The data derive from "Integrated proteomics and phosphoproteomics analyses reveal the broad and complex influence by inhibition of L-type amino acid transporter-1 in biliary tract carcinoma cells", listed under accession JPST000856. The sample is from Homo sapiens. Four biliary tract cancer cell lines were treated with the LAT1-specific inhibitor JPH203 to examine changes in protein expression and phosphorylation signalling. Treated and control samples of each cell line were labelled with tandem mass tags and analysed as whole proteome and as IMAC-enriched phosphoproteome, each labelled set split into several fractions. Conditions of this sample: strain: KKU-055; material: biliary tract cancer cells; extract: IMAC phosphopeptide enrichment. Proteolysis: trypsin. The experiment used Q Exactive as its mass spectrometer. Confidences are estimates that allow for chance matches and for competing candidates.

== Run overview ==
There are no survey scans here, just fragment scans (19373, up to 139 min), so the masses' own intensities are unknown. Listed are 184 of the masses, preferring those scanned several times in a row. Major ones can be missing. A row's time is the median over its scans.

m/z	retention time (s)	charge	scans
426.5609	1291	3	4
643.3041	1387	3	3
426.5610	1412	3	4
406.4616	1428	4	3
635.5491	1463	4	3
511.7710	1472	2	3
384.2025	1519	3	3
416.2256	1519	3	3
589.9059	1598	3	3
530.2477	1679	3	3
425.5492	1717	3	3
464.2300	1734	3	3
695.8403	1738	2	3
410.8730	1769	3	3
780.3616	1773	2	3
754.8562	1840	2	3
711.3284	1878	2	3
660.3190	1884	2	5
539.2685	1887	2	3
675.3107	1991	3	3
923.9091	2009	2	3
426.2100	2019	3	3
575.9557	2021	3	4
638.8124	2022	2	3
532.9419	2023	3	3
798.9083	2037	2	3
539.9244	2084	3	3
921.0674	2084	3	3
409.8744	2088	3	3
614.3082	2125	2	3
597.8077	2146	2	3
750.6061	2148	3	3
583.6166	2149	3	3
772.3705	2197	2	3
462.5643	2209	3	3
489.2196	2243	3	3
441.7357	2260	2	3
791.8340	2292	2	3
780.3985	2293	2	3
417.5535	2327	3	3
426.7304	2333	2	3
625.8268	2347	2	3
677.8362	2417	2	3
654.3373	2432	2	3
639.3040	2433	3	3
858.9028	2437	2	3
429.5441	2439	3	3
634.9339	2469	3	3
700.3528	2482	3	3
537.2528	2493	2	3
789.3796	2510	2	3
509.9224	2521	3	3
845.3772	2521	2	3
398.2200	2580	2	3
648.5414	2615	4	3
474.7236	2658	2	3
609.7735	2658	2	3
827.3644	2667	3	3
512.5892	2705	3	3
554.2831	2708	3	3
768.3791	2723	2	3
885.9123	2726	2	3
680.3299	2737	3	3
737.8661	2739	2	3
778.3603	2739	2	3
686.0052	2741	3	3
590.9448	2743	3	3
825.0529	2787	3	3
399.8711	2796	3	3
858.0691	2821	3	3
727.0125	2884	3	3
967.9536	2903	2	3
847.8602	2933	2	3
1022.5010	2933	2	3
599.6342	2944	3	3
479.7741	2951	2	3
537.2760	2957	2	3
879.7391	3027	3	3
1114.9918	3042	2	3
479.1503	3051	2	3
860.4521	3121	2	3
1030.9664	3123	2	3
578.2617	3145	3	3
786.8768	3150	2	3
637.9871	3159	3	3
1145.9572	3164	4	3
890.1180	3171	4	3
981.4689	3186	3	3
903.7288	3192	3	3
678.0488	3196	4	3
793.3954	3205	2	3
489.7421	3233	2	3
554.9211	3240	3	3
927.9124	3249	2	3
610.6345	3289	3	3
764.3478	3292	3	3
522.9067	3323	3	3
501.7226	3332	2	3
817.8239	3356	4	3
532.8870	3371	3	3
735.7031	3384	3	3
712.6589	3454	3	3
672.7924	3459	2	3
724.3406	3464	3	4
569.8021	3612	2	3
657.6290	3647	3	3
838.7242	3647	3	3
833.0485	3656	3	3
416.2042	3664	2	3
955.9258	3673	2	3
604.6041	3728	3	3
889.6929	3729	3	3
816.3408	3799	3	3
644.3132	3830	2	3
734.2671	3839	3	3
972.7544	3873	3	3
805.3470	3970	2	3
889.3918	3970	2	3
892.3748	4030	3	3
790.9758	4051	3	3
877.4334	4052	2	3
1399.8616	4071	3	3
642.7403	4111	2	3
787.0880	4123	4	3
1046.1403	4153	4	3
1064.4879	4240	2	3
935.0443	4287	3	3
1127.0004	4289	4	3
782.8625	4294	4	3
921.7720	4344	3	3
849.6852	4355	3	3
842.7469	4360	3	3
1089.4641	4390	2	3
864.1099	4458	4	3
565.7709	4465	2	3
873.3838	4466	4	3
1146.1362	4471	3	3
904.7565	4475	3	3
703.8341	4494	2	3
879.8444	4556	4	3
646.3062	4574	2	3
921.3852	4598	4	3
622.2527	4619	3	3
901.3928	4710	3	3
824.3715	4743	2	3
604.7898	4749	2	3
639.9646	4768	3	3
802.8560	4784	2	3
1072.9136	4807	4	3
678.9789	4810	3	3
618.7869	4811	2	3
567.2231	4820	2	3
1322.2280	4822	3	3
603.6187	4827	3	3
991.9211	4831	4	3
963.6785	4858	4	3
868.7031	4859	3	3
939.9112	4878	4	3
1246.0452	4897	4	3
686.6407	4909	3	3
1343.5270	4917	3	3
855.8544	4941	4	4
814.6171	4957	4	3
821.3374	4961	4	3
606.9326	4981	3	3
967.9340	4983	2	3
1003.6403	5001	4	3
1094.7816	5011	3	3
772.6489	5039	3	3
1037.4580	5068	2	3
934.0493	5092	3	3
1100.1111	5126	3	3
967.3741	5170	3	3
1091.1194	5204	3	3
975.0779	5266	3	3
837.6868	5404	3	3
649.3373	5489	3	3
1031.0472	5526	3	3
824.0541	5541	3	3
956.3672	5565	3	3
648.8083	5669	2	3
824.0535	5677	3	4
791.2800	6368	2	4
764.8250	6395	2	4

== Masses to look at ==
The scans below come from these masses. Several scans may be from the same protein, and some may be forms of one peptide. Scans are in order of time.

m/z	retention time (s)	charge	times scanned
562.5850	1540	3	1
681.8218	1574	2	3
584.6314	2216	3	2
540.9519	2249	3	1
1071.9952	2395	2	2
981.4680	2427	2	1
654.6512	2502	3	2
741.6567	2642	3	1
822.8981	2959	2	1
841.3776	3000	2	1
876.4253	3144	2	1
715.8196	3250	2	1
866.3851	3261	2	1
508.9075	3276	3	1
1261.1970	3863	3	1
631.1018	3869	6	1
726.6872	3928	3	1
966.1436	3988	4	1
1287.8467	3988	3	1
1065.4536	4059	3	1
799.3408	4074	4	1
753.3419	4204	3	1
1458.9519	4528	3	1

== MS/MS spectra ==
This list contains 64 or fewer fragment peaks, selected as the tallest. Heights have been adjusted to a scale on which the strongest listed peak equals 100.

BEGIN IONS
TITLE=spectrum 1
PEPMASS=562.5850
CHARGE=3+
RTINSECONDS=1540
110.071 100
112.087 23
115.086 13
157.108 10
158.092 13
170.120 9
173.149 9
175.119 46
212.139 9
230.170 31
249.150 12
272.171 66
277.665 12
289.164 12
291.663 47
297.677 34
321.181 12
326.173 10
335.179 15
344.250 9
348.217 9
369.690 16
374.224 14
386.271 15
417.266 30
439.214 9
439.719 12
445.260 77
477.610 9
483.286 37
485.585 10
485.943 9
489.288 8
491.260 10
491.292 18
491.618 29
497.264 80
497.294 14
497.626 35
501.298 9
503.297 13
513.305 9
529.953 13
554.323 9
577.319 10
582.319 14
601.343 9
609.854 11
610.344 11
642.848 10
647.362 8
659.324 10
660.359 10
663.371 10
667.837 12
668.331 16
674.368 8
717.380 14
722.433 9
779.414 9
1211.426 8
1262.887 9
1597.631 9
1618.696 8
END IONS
Annotation:
mz,ion
110.071,H immonium
112.087,R-17 immonium
157.108,y1-18
158.092,y1-17
175.119,y1
230.170,whole tag
249.150,y4-98^2
291.663,b4^2
297.677,y5-98^2
326.173,b5-18^2
335.179,b5^2
369.690,b6-98^2
374.224,b2
417.266,a3
445.260,b3
497.294,y4-98
554.323,a4
582.319,b4
Candidate: (+229.16)-SGAHSS(+79.97)ASPPRS(+79.97)R [55%] or (+229.16)-SGAHS(+79.97)SASPPRS(+79.97)R [25%] or (+229.16)-SGAHSSAS(+79.97)PPRS(+79.97)R [20%]
The doubt is over which residue is modified.
Source protein: Negative elongation factor E (NELFE, P18615)

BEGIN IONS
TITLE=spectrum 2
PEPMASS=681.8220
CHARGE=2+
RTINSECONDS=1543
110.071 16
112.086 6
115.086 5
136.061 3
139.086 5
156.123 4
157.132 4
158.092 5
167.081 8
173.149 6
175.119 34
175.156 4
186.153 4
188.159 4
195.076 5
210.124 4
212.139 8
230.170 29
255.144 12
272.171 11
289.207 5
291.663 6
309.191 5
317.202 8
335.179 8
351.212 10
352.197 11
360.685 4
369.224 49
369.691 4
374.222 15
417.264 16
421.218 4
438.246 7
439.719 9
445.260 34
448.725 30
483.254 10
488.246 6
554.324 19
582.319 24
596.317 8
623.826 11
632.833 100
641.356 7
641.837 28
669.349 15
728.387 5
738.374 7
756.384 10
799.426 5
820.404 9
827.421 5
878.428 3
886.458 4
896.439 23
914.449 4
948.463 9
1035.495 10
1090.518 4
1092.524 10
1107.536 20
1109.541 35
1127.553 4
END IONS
Annotation:
mz,ion
110.071,H immonium
112.086,R-17 immonium
158.092,y1-17
175.119,y1
230.170,whole tag
255.144,y2-17
272.171,y2
289.207,a1
317.202,b1
335.179,b5^2
351.212,y3-18
352.197,y3-17
369.224,y3
369.691,b6-18^2
374.222,b2
417.264,a3
438.246,y4-98
445.260,b3
448.725,b8-98^2
554.324,a4
582.319,b4
596.317,y6-98
632.833,prec-98^2
641.356,a5
669.349,b5
728.387,a6
738.374,b6-18
756.384,b6
799.426,a7
820.404,y8-98
827.421,b7
896.439,b8-98
948.463,y10-98
Candidate: (+229.16)-SGAHSSAS(+79.97)PPR [99%]
Source protein: Negative elongation factor E (NELFE, P18615)

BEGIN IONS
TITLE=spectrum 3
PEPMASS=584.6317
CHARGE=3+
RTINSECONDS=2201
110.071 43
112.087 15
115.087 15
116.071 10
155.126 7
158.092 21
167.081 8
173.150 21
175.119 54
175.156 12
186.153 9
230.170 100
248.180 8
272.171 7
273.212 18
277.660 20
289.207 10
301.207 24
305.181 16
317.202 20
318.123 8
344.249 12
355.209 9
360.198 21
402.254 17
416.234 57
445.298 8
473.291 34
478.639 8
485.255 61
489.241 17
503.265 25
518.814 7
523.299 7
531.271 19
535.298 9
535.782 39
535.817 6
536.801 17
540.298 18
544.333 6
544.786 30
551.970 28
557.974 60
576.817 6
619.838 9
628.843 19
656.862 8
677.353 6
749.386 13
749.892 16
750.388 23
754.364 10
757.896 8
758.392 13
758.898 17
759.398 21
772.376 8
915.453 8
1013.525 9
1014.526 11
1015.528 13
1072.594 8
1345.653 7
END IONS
Annotation:
mz,ion
112.087,R-17 immonium
158.092,y1-17
175.119,y1
230.170,whole tag
273.212,a1
301.207,b1
360.198,y3
416.234,b2
485.255,b3-98
489.241,y4
518.814,b6-98^2
536.801,y7^2
551.970,prec-98^3
576.817,y8-17^2
619.838,y9-98^2
677.353,y10-98^2
1072.594,y7
Candidate: (+229.16)-ADS(+79.97)PPK(+229.16)EEQGR [99%]
Source protein: Zinc phosphodiesterase ELAC protein 1 (ELAC1, Q9H777)

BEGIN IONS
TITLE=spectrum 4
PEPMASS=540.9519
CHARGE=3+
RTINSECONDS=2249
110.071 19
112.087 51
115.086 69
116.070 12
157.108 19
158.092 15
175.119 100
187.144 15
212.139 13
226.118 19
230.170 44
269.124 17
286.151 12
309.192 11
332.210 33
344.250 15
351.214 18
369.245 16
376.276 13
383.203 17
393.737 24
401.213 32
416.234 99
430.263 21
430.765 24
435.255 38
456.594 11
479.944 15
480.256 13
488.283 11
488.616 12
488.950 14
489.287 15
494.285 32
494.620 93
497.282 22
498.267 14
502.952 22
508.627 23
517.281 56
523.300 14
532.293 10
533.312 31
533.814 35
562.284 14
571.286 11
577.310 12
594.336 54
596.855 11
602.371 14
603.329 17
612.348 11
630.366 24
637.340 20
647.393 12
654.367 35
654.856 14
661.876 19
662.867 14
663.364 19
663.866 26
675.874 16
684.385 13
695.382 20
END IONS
Annotation:
mz,ion
112.087,R-17 immonium
157.108,y1-18
158.092,y1-17
175.119,y1
226.118,int. PAG
230.170,whole tag
351.214,y3-18
416.234,b2
480.256,y5-17
497.282,y5
517.281,a3
577.310,y6-17
594.336,y6
695.382,y7
Candidate: (+229.16)-DAEPPSPTPAGPPR with an M+3 precursor [75%] or something else [25%]
Source protein: Adenylate cyclase type 6 (ADCY6, O43306), if the peptide is right

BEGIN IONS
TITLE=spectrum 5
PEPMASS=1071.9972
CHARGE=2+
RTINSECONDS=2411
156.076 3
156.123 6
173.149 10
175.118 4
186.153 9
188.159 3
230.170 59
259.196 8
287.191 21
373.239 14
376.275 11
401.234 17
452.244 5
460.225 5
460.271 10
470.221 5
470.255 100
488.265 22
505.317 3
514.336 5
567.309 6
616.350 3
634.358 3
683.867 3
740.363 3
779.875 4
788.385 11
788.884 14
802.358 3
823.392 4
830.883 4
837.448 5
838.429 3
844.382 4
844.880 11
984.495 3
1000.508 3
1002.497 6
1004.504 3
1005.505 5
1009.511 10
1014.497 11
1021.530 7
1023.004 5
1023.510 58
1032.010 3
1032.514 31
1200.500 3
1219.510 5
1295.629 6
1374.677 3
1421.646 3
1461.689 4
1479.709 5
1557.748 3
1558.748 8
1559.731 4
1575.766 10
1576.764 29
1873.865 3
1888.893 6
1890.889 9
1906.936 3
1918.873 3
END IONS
Annotation:
mz,ion
230.170,whole tag
259.196,a1
287.191,b1
373.239,a2
376.275,y1
401.234,b2
470.255,b3-98
505.317,y2
567.309,b4-98
616.350,y3-18
634.358,y3
779.875,y12-17^2
788.385,y12^2
788.884,y12^2 iso1
838.429,b7-98
1004.504,y6-17
1021.530,y6
1023.004,prec-98^2
1461.689,y11-17
1557.748,y12-18
1558.748,y12-17
1575.766,y12
Candidate: (+229.16)-GNS(+79.97)PPSSGEAC(+57.02)REEK(+229.16) [99%]
Source protein: N-alpha-acetyltransferase 10 (NAA10, P41227)

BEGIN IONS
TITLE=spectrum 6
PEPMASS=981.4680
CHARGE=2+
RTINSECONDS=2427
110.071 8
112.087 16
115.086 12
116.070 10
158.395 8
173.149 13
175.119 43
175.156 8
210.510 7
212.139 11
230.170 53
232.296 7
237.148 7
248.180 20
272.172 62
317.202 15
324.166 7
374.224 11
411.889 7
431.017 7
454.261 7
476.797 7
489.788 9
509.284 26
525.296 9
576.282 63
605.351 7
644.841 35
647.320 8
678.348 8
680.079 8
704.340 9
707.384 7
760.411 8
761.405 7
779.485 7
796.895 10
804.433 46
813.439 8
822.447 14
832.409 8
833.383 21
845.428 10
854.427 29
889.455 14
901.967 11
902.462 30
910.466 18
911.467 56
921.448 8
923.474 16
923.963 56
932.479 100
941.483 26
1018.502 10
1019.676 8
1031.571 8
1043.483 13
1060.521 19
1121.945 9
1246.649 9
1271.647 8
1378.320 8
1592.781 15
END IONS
Annotation:
mz,ion
112.087,R-17 immonium
175.119,y1
230.170,whole tag
272.172,y2
317.202,b1
374.224,b2
509.284,y5-98
576.282,b4
644.841,y13-98^2
647.320,b5
704.340,b6
707.384,y7-98
796.895,b15-98^2
804.433,y8-98
833.383,b7
845.428,b16-98^2
932.479,prec-98^2
1031.571,y10-98
1060.521,b9
1592.781,b15-98
Candidate: (+229.16)-SGSDAGEARPPTPAS(+79.97)PR [99%]
Source protein: Signal-induced proliferation-associated protein 1 (SIPA1, Q96FS4)

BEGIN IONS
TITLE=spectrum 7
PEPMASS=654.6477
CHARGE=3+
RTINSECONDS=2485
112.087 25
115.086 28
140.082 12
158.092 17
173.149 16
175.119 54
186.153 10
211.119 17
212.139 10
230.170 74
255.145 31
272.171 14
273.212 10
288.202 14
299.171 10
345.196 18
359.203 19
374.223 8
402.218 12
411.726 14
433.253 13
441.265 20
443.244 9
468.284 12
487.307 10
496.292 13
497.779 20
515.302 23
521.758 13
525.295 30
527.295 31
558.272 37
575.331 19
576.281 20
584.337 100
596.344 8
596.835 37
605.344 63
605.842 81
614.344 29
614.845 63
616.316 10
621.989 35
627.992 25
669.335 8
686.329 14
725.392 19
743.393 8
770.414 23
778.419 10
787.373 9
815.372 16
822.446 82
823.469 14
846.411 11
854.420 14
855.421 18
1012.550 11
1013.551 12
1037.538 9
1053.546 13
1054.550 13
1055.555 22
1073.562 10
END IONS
Same neutral mass as scan 6, in a different charge state. A modification may sit on another residue here, which would move the fragments between the two sites. Shared peaks include scan 6's b2, y1 and y2.
Annotation:
mz,ion
112.087,R-17 immonium
158.092,y1-17
175.119,y1
230.170,whole tag
255.145,y2-17
272.171,y2
359.203,y3
374.223,b2
411.726,y8^2
443.244,b3-98
521.758,b9-98^2
525.295,y10^2
527.295,y5
558.272,b4-98
621.989,prec-98^3
669.335,b12-98^2
686.329,b6-98
725.392,y7
815.372,b7-98
822.446,y8
Candidate: (+229.16)-SGS(+79.97)DAGEARPPTPASPR [95%]
Source protein: Signal-induced proliferation-associated protein 1 (SIPA1, Q96FS4)

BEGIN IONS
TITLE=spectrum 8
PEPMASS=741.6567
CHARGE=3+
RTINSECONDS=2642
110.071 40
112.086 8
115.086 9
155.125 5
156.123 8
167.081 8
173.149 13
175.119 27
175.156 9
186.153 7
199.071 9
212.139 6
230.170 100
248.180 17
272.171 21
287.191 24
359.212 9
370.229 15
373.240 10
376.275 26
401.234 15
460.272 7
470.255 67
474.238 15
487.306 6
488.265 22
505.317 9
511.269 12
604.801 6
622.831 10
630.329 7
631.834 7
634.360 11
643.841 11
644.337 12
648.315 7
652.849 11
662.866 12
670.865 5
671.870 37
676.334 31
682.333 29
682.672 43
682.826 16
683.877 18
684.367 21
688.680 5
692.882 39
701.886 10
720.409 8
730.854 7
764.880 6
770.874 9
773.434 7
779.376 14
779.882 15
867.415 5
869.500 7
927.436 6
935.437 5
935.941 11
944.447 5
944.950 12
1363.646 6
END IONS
Against scan 5, this peptide measures about 79.97 Da heavier. The peaks in common include scan 5's b1, b2, y1, y2 and y3.
Annotation:
mz,ion
112.086,R-17 immonium
230.170,whole tag
287.191,b1
373.240,a2
376.275,y1
401.234,b2
470.255,b3-98
487.306,y2-18
505.317,y2
511.269,y6^2
634.360,y3
682.333,y10-98^2
730.854,y11-98^2
773.434,y4-17
779.376,y12-98^2
779.882,y12-98^2 iso1
1363.646,y10-98
Candidate: (+229.16)-GNS(+79.97)PPSS(+79.97)GEAC(+57.02)REEK(+229.16) [60%] or (+229.16)-GNS(+79.97)PPS(+79.97)SGEAC(+57.02)REEK(+229.16) [40%]
The doubt is over which residue is modified.
Source protein: N-alpha-acetyltransferase 10 (NAA10, P41227)

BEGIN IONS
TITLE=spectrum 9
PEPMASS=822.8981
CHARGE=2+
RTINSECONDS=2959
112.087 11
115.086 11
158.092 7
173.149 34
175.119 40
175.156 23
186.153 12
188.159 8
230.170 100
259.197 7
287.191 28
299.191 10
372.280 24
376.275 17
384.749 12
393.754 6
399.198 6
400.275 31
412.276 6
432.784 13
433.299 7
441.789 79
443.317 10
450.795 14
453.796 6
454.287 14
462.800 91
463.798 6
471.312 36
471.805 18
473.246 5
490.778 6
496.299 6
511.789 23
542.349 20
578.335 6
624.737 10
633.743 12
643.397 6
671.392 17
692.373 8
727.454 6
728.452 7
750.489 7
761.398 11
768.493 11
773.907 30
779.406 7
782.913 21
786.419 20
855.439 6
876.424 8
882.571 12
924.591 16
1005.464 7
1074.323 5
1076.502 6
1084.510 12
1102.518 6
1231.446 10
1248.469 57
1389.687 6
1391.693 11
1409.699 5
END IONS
Annotation:
mz,ion
230.170,whole tag
259.197,a1
287.191,b1
372.280,a2
376.275,y1
400.275,b2
443.317,a3
471.312,b3
542.349,b4
578.335,y3
643.397,a5
671.392,b5
692.373,y5
761.398,y6-98
773.907,prec-98^2
786.419,b6
855.439,b7-98
876.424,y7-98
1005.464,y8-98
1076.502,y9-98
1084.510,b10-98
Candidate: (+229.16)-GLAAEDS(+79.97)GGDSK(+229.16) [99%]
Source protein: N-alpha-acetyltransferase 10 (NAA10, P41227)

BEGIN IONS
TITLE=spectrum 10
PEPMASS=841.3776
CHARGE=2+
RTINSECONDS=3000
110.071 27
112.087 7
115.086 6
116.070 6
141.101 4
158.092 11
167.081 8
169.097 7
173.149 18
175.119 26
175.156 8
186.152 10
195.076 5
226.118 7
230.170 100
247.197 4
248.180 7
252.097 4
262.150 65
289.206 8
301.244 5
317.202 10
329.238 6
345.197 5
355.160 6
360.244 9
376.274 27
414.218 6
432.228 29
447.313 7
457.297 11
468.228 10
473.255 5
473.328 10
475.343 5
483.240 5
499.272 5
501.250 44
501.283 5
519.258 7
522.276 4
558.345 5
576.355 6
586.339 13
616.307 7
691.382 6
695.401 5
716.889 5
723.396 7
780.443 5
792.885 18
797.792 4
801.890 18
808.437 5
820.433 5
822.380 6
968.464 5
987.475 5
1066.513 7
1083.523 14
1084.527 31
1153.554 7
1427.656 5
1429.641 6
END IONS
Annotation:
mz,ion
112.087,R-17 immonium
158.092,y1-17
175.119,y1
230.170,whole tag
262.150,y2
289.206,a1
317.202,b1
355.160,int. PAAD
414.218,b2-18
432.228,b2
468.228,int. PPLC(+57.02)
501.250,b3-98
616.307,y6
808.437,b6-98
968.464,b7-98
1083.523,y10
Candidate: (+229.16)-SDS(+79.97)PPLC(+57.02)PAADSR [99%]
Source protein: Pro-neuregulin-2, membrane-bound isoform (NRG2, O14511)

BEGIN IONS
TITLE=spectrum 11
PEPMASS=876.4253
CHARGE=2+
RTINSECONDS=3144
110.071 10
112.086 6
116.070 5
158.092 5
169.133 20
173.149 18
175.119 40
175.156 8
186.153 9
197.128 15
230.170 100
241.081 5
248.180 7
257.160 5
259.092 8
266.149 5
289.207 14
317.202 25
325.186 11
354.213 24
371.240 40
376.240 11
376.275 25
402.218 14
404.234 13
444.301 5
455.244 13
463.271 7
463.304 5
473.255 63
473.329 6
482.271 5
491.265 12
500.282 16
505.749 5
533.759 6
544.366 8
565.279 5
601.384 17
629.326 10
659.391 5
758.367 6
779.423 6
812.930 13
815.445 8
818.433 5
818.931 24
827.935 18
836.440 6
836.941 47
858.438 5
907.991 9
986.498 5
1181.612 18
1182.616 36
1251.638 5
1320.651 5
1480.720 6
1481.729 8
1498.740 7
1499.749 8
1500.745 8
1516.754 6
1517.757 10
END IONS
Annotation:
mz,ion
112.086,R-17 immonium
158.092,y1-17
175.119,y1
230.170,whole tag
257.160,y2-17
289.207,a1
317.202,b1
325.186,int. PVQ
354.213,y3-17
371.240,y3
376.240,a2
404.234,b2
473.255,b3-98
482.271,y4-18
500.282,y4
629.326,y5
758.367,y6
1181.612,y10
Candidate: (+229.16)-SSS(+79.97)PVQVEEEPVR [99%]
Source protein: Phosphatase and actin regulator 4 (PHACTR4, Q8IZ21)

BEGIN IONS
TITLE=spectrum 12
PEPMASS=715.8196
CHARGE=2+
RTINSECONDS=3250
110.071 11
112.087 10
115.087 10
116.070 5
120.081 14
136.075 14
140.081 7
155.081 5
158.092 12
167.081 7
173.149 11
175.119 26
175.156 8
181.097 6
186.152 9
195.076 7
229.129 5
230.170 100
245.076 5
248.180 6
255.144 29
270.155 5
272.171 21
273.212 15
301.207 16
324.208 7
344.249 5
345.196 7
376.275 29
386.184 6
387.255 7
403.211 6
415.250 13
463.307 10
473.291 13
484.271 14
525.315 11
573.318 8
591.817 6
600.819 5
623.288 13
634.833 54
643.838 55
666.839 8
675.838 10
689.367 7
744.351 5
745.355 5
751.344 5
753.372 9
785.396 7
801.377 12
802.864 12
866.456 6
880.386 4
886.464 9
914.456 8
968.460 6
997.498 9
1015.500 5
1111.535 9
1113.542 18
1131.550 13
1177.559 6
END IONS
Annotation:
mz,ion
112.087,R-17 immonium
158.092,y1-17
175.119,y1
230.170,whole tag
255.144,y2-17
272.171,y2
273.212,a1
301.207,b1
386.184,y3-17
387.255,a2
403.211,y3
415.250,b2
484.271,b3-98
573.318,y5
666.839,prec-98^2
785.396,y7-64
Candidate: (+229.16)-ANS(+79.97)M(+15.99)EGLMPR [75%] or (+229.16)-ANS(+79.97)MEGLM(+15.99)PR [25%]
The doubt is over which residue is modified.
Source protein: Adenylate cyclase type 6 (ADCY6, O43306)

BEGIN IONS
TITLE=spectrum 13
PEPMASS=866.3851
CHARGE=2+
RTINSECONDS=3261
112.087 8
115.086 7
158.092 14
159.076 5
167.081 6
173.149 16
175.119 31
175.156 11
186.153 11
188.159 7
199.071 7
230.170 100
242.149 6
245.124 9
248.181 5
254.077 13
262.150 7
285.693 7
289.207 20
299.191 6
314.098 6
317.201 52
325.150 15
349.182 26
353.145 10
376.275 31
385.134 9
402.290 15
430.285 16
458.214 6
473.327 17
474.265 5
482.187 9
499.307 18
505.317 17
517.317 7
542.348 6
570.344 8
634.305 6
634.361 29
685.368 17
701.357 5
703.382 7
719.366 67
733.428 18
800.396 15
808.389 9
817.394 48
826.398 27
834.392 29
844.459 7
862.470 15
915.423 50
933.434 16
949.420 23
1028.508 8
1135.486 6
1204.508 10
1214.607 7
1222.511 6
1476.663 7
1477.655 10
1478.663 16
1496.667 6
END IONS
Annotation:
mz,ion
112.087,R-17 immonium
158.092,y1-17
175.119,y1
230.170,whole tag
242.149,int. LQ
245.124,y2-17
262.150,y2
289.207,a1
317.201,b1
349.182,y3
402.290,a2
430.285,b2
499.307,b3-98
570.344,b4-98
685.368,b5-98
701.357,y6-18
719.366,y6
800.396,b6-98
817.394,prec-98^2
834.392,y7
915.423,b7-98
949.420,y8
1028.508,b8-98
1135.486,y10
1204.508,y11-98
Candidate: (+229.16)-SIS(+79.97)ADDDLQESSR [99%]
Source protein: Negative elongation factor E (NELFE, P18615)

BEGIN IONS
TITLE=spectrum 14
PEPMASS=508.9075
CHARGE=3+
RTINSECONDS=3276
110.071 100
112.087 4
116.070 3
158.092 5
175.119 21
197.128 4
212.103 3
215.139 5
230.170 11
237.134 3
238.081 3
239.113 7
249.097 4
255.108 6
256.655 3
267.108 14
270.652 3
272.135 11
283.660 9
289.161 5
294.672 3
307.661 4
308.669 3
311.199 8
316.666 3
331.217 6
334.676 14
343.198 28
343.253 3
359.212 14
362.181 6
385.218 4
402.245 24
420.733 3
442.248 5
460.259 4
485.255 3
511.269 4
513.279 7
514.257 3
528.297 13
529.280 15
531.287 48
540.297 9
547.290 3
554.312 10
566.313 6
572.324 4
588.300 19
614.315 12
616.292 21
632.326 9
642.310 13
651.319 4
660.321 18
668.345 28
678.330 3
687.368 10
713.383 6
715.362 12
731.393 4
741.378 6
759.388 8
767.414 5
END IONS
Annotation:
mz,ion
110.071,H immonium
112.087,R-17 immonium
158.092,y1-17
175.119,y1
230.170,whole tag
237.134,int. VH
239.113,int. HE-28
249.097,int. HE-18
267.108,int. HE
272.135,y2-17
289.161,y2
331.217,a1
334.676,y5^2
359.212,b1
385.218,y3-17
402.245,y3
442.248,b2-18
460.259,b2
513.279,y4-18
514.257,y4-17
529.280,b3-98
531.287,y4
651.319,y5-17
660.321,b4-98
668.345,y5
759.388,b5-98
767.414,y6
Candidate: (+229.16)-ETS(+79.97)MVHELNR [95%]
Source protein: Protein transport protein Sec61 subunit alpha isoform 1 (SEC61A1, P61619)

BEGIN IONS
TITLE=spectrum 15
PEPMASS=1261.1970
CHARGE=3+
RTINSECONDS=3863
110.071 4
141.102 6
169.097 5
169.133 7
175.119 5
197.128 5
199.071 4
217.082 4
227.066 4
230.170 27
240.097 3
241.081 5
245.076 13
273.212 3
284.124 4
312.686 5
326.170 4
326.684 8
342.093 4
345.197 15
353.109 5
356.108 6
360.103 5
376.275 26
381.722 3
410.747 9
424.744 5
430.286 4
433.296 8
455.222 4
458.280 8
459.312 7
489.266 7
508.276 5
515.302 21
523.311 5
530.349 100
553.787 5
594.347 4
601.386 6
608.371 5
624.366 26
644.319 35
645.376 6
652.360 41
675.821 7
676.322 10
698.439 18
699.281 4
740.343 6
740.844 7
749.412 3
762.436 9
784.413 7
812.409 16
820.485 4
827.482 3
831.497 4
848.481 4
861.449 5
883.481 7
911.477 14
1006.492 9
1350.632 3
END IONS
Annotation:
mz,ion
110.071,H immonium
169.133,int. PV-28
197.128,int. PV
199.071,int. ES-18
217.082,int. ES
227.066,int. ED-18
230.170,whole tag
245.076,int. ED
326.170,int. PVE
326.684,b4^2
342.093,int. DED-18
345.197,b1
360.103,int. DED
376.275,y1
424.744,b6^2
430.286,a2
433.296,y2
458.280,b2
489.266,b7^2
515.302,b3
530.349,y3
553.787,b8^2
624.366,a4
645.376,y4
652.360,b4
675.821,b10^2
676.322,b10^2 iso1
699.281,int. PVEEED
740.343,b11^2
740.844,b11^2 iso1
749.412,b5
820.485,a6
848.481,b6
861.449,y6
1350.632,b10
Candidate: (+229.16)-DLGHPVEEEDELES(+79.97)GDQEDEDDESEDPGK(+229.16) [90%] or (+229.16)-DLGHPVEEEDELESGDQEDEDDES(+79.97)EDPGK(+229.16) [10%]
The doubt is over which residue is modified.
Source protein: General vesicular transport factor p115 (USO1, O60763)

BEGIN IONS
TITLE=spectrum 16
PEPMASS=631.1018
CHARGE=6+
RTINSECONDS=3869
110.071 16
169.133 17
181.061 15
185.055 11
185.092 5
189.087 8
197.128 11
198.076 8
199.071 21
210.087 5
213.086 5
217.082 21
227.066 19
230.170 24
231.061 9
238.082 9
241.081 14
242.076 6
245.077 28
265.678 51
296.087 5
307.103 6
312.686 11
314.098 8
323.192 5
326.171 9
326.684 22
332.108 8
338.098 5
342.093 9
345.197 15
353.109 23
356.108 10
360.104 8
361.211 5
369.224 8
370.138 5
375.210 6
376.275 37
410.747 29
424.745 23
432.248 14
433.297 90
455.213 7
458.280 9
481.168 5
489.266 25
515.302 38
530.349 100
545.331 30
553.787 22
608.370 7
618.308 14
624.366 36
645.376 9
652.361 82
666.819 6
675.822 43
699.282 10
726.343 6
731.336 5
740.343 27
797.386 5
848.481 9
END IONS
The same neutral mass as scan 15, at another charge and at about the same time. Recurring here: that scan's b7^2, b8^2, b10^2, b11^2, y1, y2, y3 and y4.
Annotation:
mz,ion
110.071,H immonium
169.133,int. PV-28
185.092,int. DP-28
189.087,int. ES-28
197.128,int. PV
199.071,int. ES-18
213.086,int. DP
217.082,int. ES
227.066,int. ED-18
230.170,whole tag
231.061,int. DD
245.077,int. ED
265.678,y3^2
314.098,int. DES-18
323.192,y4^2
326.171,int. PVE
326.684,b4^2
332.108,int. DES
342.093,int. DED-18
345.197,b1
360.104,int. DED
375.210,b5^2
376.275,y1
424.745,b6^2
433.297,y2
455.213,int. PVEE
458.280,b2
489.266,b7^2
515.302,b3
530.349,y3
553.787,b8^2
618.308,b9^2
624.366,a4
645.376,y4
652.361,b4
666.819,b10-18^2
675.822,b10^2
699.282,int. PVEEED
731.336,b11-18^2
740.343,b11^2
848.481,b6
Candidate: (+229.16)-DLGHPVEEEDELES(+79.97)GDQEDEDDESEDPGK(+229.16) [50%] or (+229.16)-DLGHPVEEEDELESGDQEDEDDES(+79.97)EDPGK(+229.16) [45%]
The doubt is over which residue is modified.
Source protein: General vesicular transport factor p115 (USO1, O60763)

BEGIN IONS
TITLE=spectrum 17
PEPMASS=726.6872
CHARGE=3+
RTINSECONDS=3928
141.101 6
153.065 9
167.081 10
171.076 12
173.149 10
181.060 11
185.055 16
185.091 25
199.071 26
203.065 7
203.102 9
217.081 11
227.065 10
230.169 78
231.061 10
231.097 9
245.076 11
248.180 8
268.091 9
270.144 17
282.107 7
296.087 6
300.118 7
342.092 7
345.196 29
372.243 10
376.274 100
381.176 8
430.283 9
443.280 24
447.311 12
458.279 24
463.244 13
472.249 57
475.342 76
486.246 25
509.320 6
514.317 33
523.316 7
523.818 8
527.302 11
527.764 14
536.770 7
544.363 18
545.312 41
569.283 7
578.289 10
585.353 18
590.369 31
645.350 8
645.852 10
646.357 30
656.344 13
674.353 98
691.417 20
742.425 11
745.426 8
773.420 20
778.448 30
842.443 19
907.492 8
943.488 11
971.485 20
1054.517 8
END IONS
Annotation:
mz,ion
185.091,int. TT-18
199.071,int. SE-18
203.102,int. TT
217.081,int. SE
230.169,whole tag
231.097,int. ET
345.196,b1
376.274,y1
430.283,a2
458.279,b2
475.342,y2
527.302,b3-18
545.312,b3
590.369,y3
646.357,a4
656.344,b4-18
674.353,b4
691.417,y4
745.426,a5
773.420,b5
778.448,y5
842.443,b6-98
907.492,y6
971.485,b7-98
Candidate: (+229.16)-DLSEVS(+79.97)ETTESTDVK(+229.16) [98%]
Source protein: N-alpha-acetyltransferase 10 (NAA10, P41227)

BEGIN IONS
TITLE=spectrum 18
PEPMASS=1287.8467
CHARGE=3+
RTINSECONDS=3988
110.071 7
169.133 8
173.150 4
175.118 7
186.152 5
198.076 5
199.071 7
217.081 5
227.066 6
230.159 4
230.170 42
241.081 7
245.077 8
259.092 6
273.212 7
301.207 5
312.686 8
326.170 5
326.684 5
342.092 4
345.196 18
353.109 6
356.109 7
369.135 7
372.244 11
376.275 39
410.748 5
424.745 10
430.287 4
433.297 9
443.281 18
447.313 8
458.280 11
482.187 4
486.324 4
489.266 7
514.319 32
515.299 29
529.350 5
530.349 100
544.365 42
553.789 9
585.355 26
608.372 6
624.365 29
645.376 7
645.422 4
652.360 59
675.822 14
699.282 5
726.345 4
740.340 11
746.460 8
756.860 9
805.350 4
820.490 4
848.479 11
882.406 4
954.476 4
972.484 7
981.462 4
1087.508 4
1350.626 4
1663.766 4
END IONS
Relative to scan 15, the neutral mass is about 79.95 Da heavier. The peaks in common include scan 15's b8^2, b10, b10^2, b11^2, y1, y2, y3 and y4.
Annotation:
mz,ion
110.071,H immonium
217.081,int. ED-28
227.066,int. ED-18
230.170,whole tag
241.081,int. EE-18
245.077,int. ED
259.092,int. EE
326.170,int. PVE
326.684,b4^2
345.196,b1
376.275,y1
424.745,b6^2
430.287,a2
433.297,y2
458.280,b2
489.266,b7^2
515.299,b3
530.349,y3
553.789,b8^2
624.365,a4
645.376,y4
652.360,b4
675.822,b10^2
699.282,int. PVEEED
740.340,b11^2
820.490,a6
848.479,b6
972.484,y7-98
1087.508,y8-98
1350.626,b10
Candidate: (+229.16)-DLGHPVEEEDELES(+79.97)GDQEDEDDES(+79.97)EDPGK(+229.16) [99%]
Source protein: General vesicular transport factor p115 (USO1, O60763)

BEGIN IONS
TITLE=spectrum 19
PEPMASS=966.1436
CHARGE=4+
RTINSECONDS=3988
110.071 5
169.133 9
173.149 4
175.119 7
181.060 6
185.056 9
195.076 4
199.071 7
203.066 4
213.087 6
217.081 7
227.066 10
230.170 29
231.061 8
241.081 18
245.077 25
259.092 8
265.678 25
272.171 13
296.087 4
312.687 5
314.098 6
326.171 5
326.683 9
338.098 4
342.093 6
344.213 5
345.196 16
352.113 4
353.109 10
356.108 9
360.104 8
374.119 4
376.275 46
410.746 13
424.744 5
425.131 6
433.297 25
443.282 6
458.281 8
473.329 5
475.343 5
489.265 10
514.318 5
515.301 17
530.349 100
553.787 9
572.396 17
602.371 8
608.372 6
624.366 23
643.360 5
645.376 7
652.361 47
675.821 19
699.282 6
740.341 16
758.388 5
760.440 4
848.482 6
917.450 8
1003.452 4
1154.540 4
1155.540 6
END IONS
The same neutral mass as scan 18, in a different charge state and at about the same time. Shared peaks include that scan's b7^2, b8^2, b10^2, b11^2, y1, y2, y3 and y4.
Annotation:
mz,ion
110.071,H immonium
203.066,int. DD-28
213.087,int. DP
217.081,int. ED-28
227.066,int. ED-18
230.170,whole tag
231.061,int. DD
241.081,int. EE-18
245.077,int. ED
259.092,int. EE
265.678,y3^2
326.171,int. PVE
326.683,b4^2
342.093,int. DED-18
345.196,b1
356.108,int. EED-18
360.104,int. DED
374.119,int. EED
376.275,y1
424.744,b6^2
433.297,y2
458.281,b2
489.265,b7^2
515.301,b3
530.349,y3
553.787,b8^2
624.366,a4
645.376,y4
652.361,b4
675.821,b10^2
699.282,int. PVEEED
740.341,b11^2
848.482,b6
Candidate: (+229.16)-DLGHPVEEEDELES(+79.97)GDQEDEDDES(+79.97)EDPGK(+229.16) [90%]
Source protein: General vesicular transport factor p115 (USO1, O60763)

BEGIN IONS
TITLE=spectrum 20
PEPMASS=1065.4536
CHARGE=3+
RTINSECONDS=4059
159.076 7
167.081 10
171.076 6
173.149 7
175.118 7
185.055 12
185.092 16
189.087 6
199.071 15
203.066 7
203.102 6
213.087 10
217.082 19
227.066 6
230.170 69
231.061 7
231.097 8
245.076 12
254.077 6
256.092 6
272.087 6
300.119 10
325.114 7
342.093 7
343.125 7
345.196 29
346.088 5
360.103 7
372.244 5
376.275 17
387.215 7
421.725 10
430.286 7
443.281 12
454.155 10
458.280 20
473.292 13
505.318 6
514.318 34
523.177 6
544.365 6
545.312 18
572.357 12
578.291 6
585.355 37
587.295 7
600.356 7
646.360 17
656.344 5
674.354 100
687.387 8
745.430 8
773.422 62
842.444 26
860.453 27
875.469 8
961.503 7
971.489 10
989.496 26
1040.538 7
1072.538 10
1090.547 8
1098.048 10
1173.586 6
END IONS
Annotation:
mz,ion
159.076,y2-18
171.076,int. ST-18
185.055,int. DS-18
185.092,int. TT-18
189.087,int. ST
199.071,int. SE-18
203.066,int. DS
203.102,int. TT
213.087,int. ET-18
217.082,int. SE
230.170,whole tag
231.097,int. ET
345.196,b1
430.286,a2
458.280,b2
473.292,int. K(+229.16)D
545.312,b3
572.357,int. DVK(+229.16)
646.360,a4
656.344,b4-18
674.354,b4
687.387,int. DVK(+229.16)D
745.430,a5
773.422,b5
842.444,b6-18
860.453,b6
961.503,a7
971.489,b7-18
989.496,b7
1040.538,b15^2
1072.538,b8-18
1090.547,b8
1098.048,b16^2
1173.586,b9-18
Candidate: (+229.16)-DLSEVSETTESTDVK(+229.16)DSS(+79.97)EASDS(+79.97)AS [15%] or (+229.16)-DLSEVSETTESTDVK(+229.16)DSS(+79.97)EAS(+79.97)DSAS [10%] or (+229.16)-DLSEVSETTESTDVK(+229.16)DSSEAS(+79.97)DS(+79.97)AS [10%] or (+229.16)-DLSEVSETTESTDVK(+229.16)DS(+79.97)SEASDS(+79.97)AS [10%] or something else [55%]
The doubt is over which residue is modified.
Source protein: N-alpha-acetyltransferase 10 (NAA10, P41227), if the peptide is right

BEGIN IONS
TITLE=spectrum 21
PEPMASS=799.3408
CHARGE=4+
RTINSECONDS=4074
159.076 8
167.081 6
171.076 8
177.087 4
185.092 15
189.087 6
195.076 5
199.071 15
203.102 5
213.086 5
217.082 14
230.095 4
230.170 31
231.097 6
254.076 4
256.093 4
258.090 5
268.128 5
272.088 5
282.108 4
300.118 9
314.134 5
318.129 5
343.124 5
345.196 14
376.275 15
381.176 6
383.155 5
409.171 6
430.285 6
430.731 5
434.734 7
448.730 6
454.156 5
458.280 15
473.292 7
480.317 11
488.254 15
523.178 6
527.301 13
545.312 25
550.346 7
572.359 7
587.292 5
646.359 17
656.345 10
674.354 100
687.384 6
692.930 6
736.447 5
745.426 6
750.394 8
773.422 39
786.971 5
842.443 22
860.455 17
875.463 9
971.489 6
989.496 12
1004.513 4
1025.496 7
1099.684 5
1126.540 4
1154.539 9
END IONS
Annotation:
mz,ion
159.076,y2-18
171.076,int. ST-18
177.087,y2
189.087,int. ST
199.071,int. SE-18
203.102,int. TE-28
213.086,int. TE-18
217.082,int. SE
230.170,whole tag
231.097,int. TE
300.118,int. TES-18
318.129,int. TES
345.196,b1
430.285,a2
458.280,b2
473.292,int. K(+229.16)D
527.301,b3-18
545.312,b3
572.359,int. DVK(+229.16)
646.359,a4
656.345,b4-18
674.354,b4
687.384,int. DVK(+229.16)D
745.426,a5
773.422,b5
842.443,b6-18
860.455,b6
971.489,b7-18
989.496,b7
Candidate: (+229.16)-DLSEVSET(+79.97)TESTDVK(+229.16)DSSEAS(+79.97)DSAS [5%] or (+229.16)-DLSEVSET(+79.97)TESTDVK(+229.16)DSSEASDS(+79.97)AS [5%] or (+229.16)-DLSEVSETT(+79.97)ESTDVK(+229.16)DSSEAS(+79.97)DSAS [5%] or (+229.16)-DLSEVSET(+79.97)TES(+79.97)TDVK(+229.16)DSSEASDSAS [5%] or something else [80%]
The doubt is over which residue is modified.
Source protein: N-alpha-acetyltransferase 10 (NAA10, P41227), if the peptide is right

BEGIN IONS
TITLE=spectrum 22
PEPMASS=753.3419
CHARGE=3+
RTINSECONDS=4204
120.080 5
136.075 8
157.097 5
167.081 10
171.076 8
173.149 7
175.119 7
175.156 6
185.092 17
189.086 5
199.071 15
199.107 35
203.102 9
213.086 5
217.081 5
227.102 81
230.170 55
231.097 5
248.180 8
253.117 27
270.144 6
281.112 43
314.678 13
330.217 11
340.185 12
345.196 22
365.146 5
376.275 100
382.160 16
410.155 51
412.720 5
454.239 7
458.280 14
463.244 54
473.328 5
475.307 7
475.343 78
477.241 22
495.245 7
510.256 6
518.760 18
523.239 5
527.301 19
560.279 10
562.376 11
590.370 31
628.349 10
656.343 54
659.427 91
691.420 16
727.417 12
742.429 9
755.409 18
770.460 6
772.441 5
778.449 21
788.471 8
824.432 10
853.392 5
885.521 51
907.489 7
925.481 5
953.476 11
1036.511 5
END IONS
Annotation:
mz,ion
230.170,whole tag
345.196,b1
376.275,y1
458.280,b2
475.343,y2
527.301,b3-98
590.370,y3
656.343,b4-98
691.420,y4
755.409,b5-98
778.449,y5
853.392,b5
907.489,y6
Candidate: (+229.16)-DLS(+79.97)EVS(+79.97)ETTESTDVK(+229.16) [45%] or (+229.16)-DLS(+79.97)EVSET(+79.97)TESTDVK(+229.16) [30%] or (+229.16)-DLS(+79.97)EVSETT(+79.97)ESTDVK(+229.16) [20%]
The doubt is over which residue is modified.
Source protein: N-alpha-acetyltransferase 10 (NAA10, P41227)

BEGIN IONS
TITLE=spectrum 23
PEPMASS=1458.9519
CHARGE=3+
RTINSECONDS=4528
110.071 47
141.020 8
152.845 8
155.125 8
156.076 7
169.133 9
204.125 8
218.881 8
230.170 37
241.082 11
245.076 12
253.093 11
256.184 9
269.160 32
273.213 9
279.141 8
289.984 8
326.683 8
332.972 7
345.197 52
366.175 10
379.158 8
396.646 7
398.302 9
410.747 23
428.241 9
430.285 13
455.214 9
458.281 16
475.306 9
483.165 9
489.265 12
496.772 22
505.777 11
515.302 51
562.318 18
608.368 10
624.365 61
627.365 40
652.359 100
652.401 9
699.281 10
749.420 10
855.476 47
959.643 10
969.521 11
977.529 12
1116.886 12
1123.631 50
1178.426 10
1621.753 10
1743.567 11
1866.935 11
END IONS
Annotation:
mz,ion
110.071,H immonium
230.170,whole tag
245.076,int. ED
253.093,int. DH
269.160,y2
326.683,b4^2
345.197,b1
366.175,y3-18
430.285,a2
455.214,int. PVEE
458.281,b2
489.265,b7^2
515.302,b3
562.318,y8^2
624.365,a4
627.365,int. DPGK(+229.16)
652.359,b4
699.281,int. PVEEED
749.420,b5
855.476,int. PGK(+229.16)DLD
977.529,b7
1123.631,y8
Candidate: (+229.16)-DLGHPVEEEDELES(+79.97)GDQEDEDDESEDPGK(+229.16)DLDHI [30%] or (+229.16)-DLGHPVEEEDELESGDQEDEDDES(+79.97)EDPGK(+229.16)DLDHI [25%] or something else [45%]
The doubt is over which residue is modified.
Source protein: General vesicular transport factor p115 (USO1, O60763), if the peptide is right

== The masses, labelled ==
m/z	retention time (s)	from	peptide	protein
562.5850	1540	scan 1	(+229.16)-SGAHSS(+79.97)ASPPRS(+79.97)R (site uncertain)	NELFE
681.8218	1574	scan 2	(+229.16)-SGAHSSAS(+79.97)PPR	NELFE
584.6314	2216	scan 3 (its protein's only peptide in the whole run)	(+229.16)-ADS(+79.97)PPK(+229.16)EEQGR	ELAC1 (rests on one peptide)
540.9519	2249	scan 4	(+229.16)-DAEPPSPTPAGPPR with an M+3 precursor (uncertain)	ADCY6, if the peptide is right
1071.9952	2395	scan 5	(+229.16)-GNS(+79.97)PPSSGEAC(+57.02)REEK(+229.16)	NAA10
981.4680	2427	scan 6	(+229.16)-SGSDAGEARPPTPAS(+79.97)PR	SIPA1
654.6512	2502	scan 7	(+229.16)-SGS(+79.97)DAGEARPPTPASPR	SIPA1
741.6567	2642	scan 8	(+229.16)-GNS(+79.97)PPSS(+79.97)GEAC(+57.02)REEK(+229.16) (site uncertain)	NAA10
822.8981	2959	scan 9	(+229.16)-GLAAEDS(+79.97)GGDSK(+229.16)	NAA10
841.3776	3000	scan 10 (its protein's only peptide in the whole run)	(+229.16)-SDS(+79.97)PPLC(+57.02)PAADSR	NRG2 (rests on one peptide)
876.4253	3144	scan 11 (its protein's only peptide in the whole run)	(+229.16)-SSS(+79.97)PVQVEEEPVR	PHACTR4 (rests on one peptide)
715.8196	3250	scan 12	(+229.16)-ANS(+79.97)M(+15.99)EGLMPR (site uncertain)	ADCY6
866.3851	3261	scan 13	(+229.16)-SIS(+79.97)ADDDLQESSR	NELFE
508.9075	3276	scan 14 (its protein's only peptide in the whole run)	(+229.16)-ETS(+79.97)MVHELNR	SEC61A1 (rests on one peptide)
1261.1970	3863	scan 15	(+229.16)-DLGHPVEEEDELES(+79.97)GDQEDEDDESEDPGK(+229.16) (site uncertain)	USO1
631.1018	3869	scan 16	(+229.16)-DLGHPVEEEDELES(+79.97)GDQEDEDDESEDPGK(+229.16) (site uncertain)	USO1
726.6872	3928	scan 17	(+229.16)-DLSEVS(+79.97)ETTESTDVK(+229.16)	NAA10
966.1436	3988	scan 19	(+229.16)-DLGHPVEEEDELES(+79.97)GDQEDEDDES(+79.97)EDPGK(+229.16)	USO1
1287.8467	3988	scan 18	(+229.16)-DLGHPVEEEDELES(+79.97)GDQEDEDDES(+79.97)EDPGK(+229.16)	USO1
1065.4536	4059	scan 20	(+229.16)-DLSEVSETTESTDVK(+229.16)DSS(+79.97)EASDS(+79.97)AS (only a guess)	NAA10, if the peptide is right
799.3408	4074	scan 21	(+229.16)-DLSEVSET(+79.97)TESTDVK(+229.16)DSSEAS(+79.97)DSAS (only a guess)	NAA10, if the peptide is right
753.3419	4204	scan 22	(+229.16)-DLS(+79.97)EVS(+79.97)ETTESTDVK(+229.16) (site uncertain)	NAA10
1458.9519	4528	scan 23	(+229.16)-DLGHPVEEEDELES(+79.97)GDQEDEDDESEDPGK(+229.16)DLDHI (only a guess)	USO1, if the peptide is right

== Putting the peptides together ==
- Scans 1, 2 and 13: 3 peptides of Negative elongation factor E (NELFE, P18615). These scans cover residues 113-125 and 174-186 of its 380 residues.
- Scans 5, 8, 9, 17 and 22: 3 peptides of N-alpha-acetyltransferase 10 (NAA10, P41227). These scans cover residues 184-225 of its 235 residues. Scans 20 and 21 may belong here too.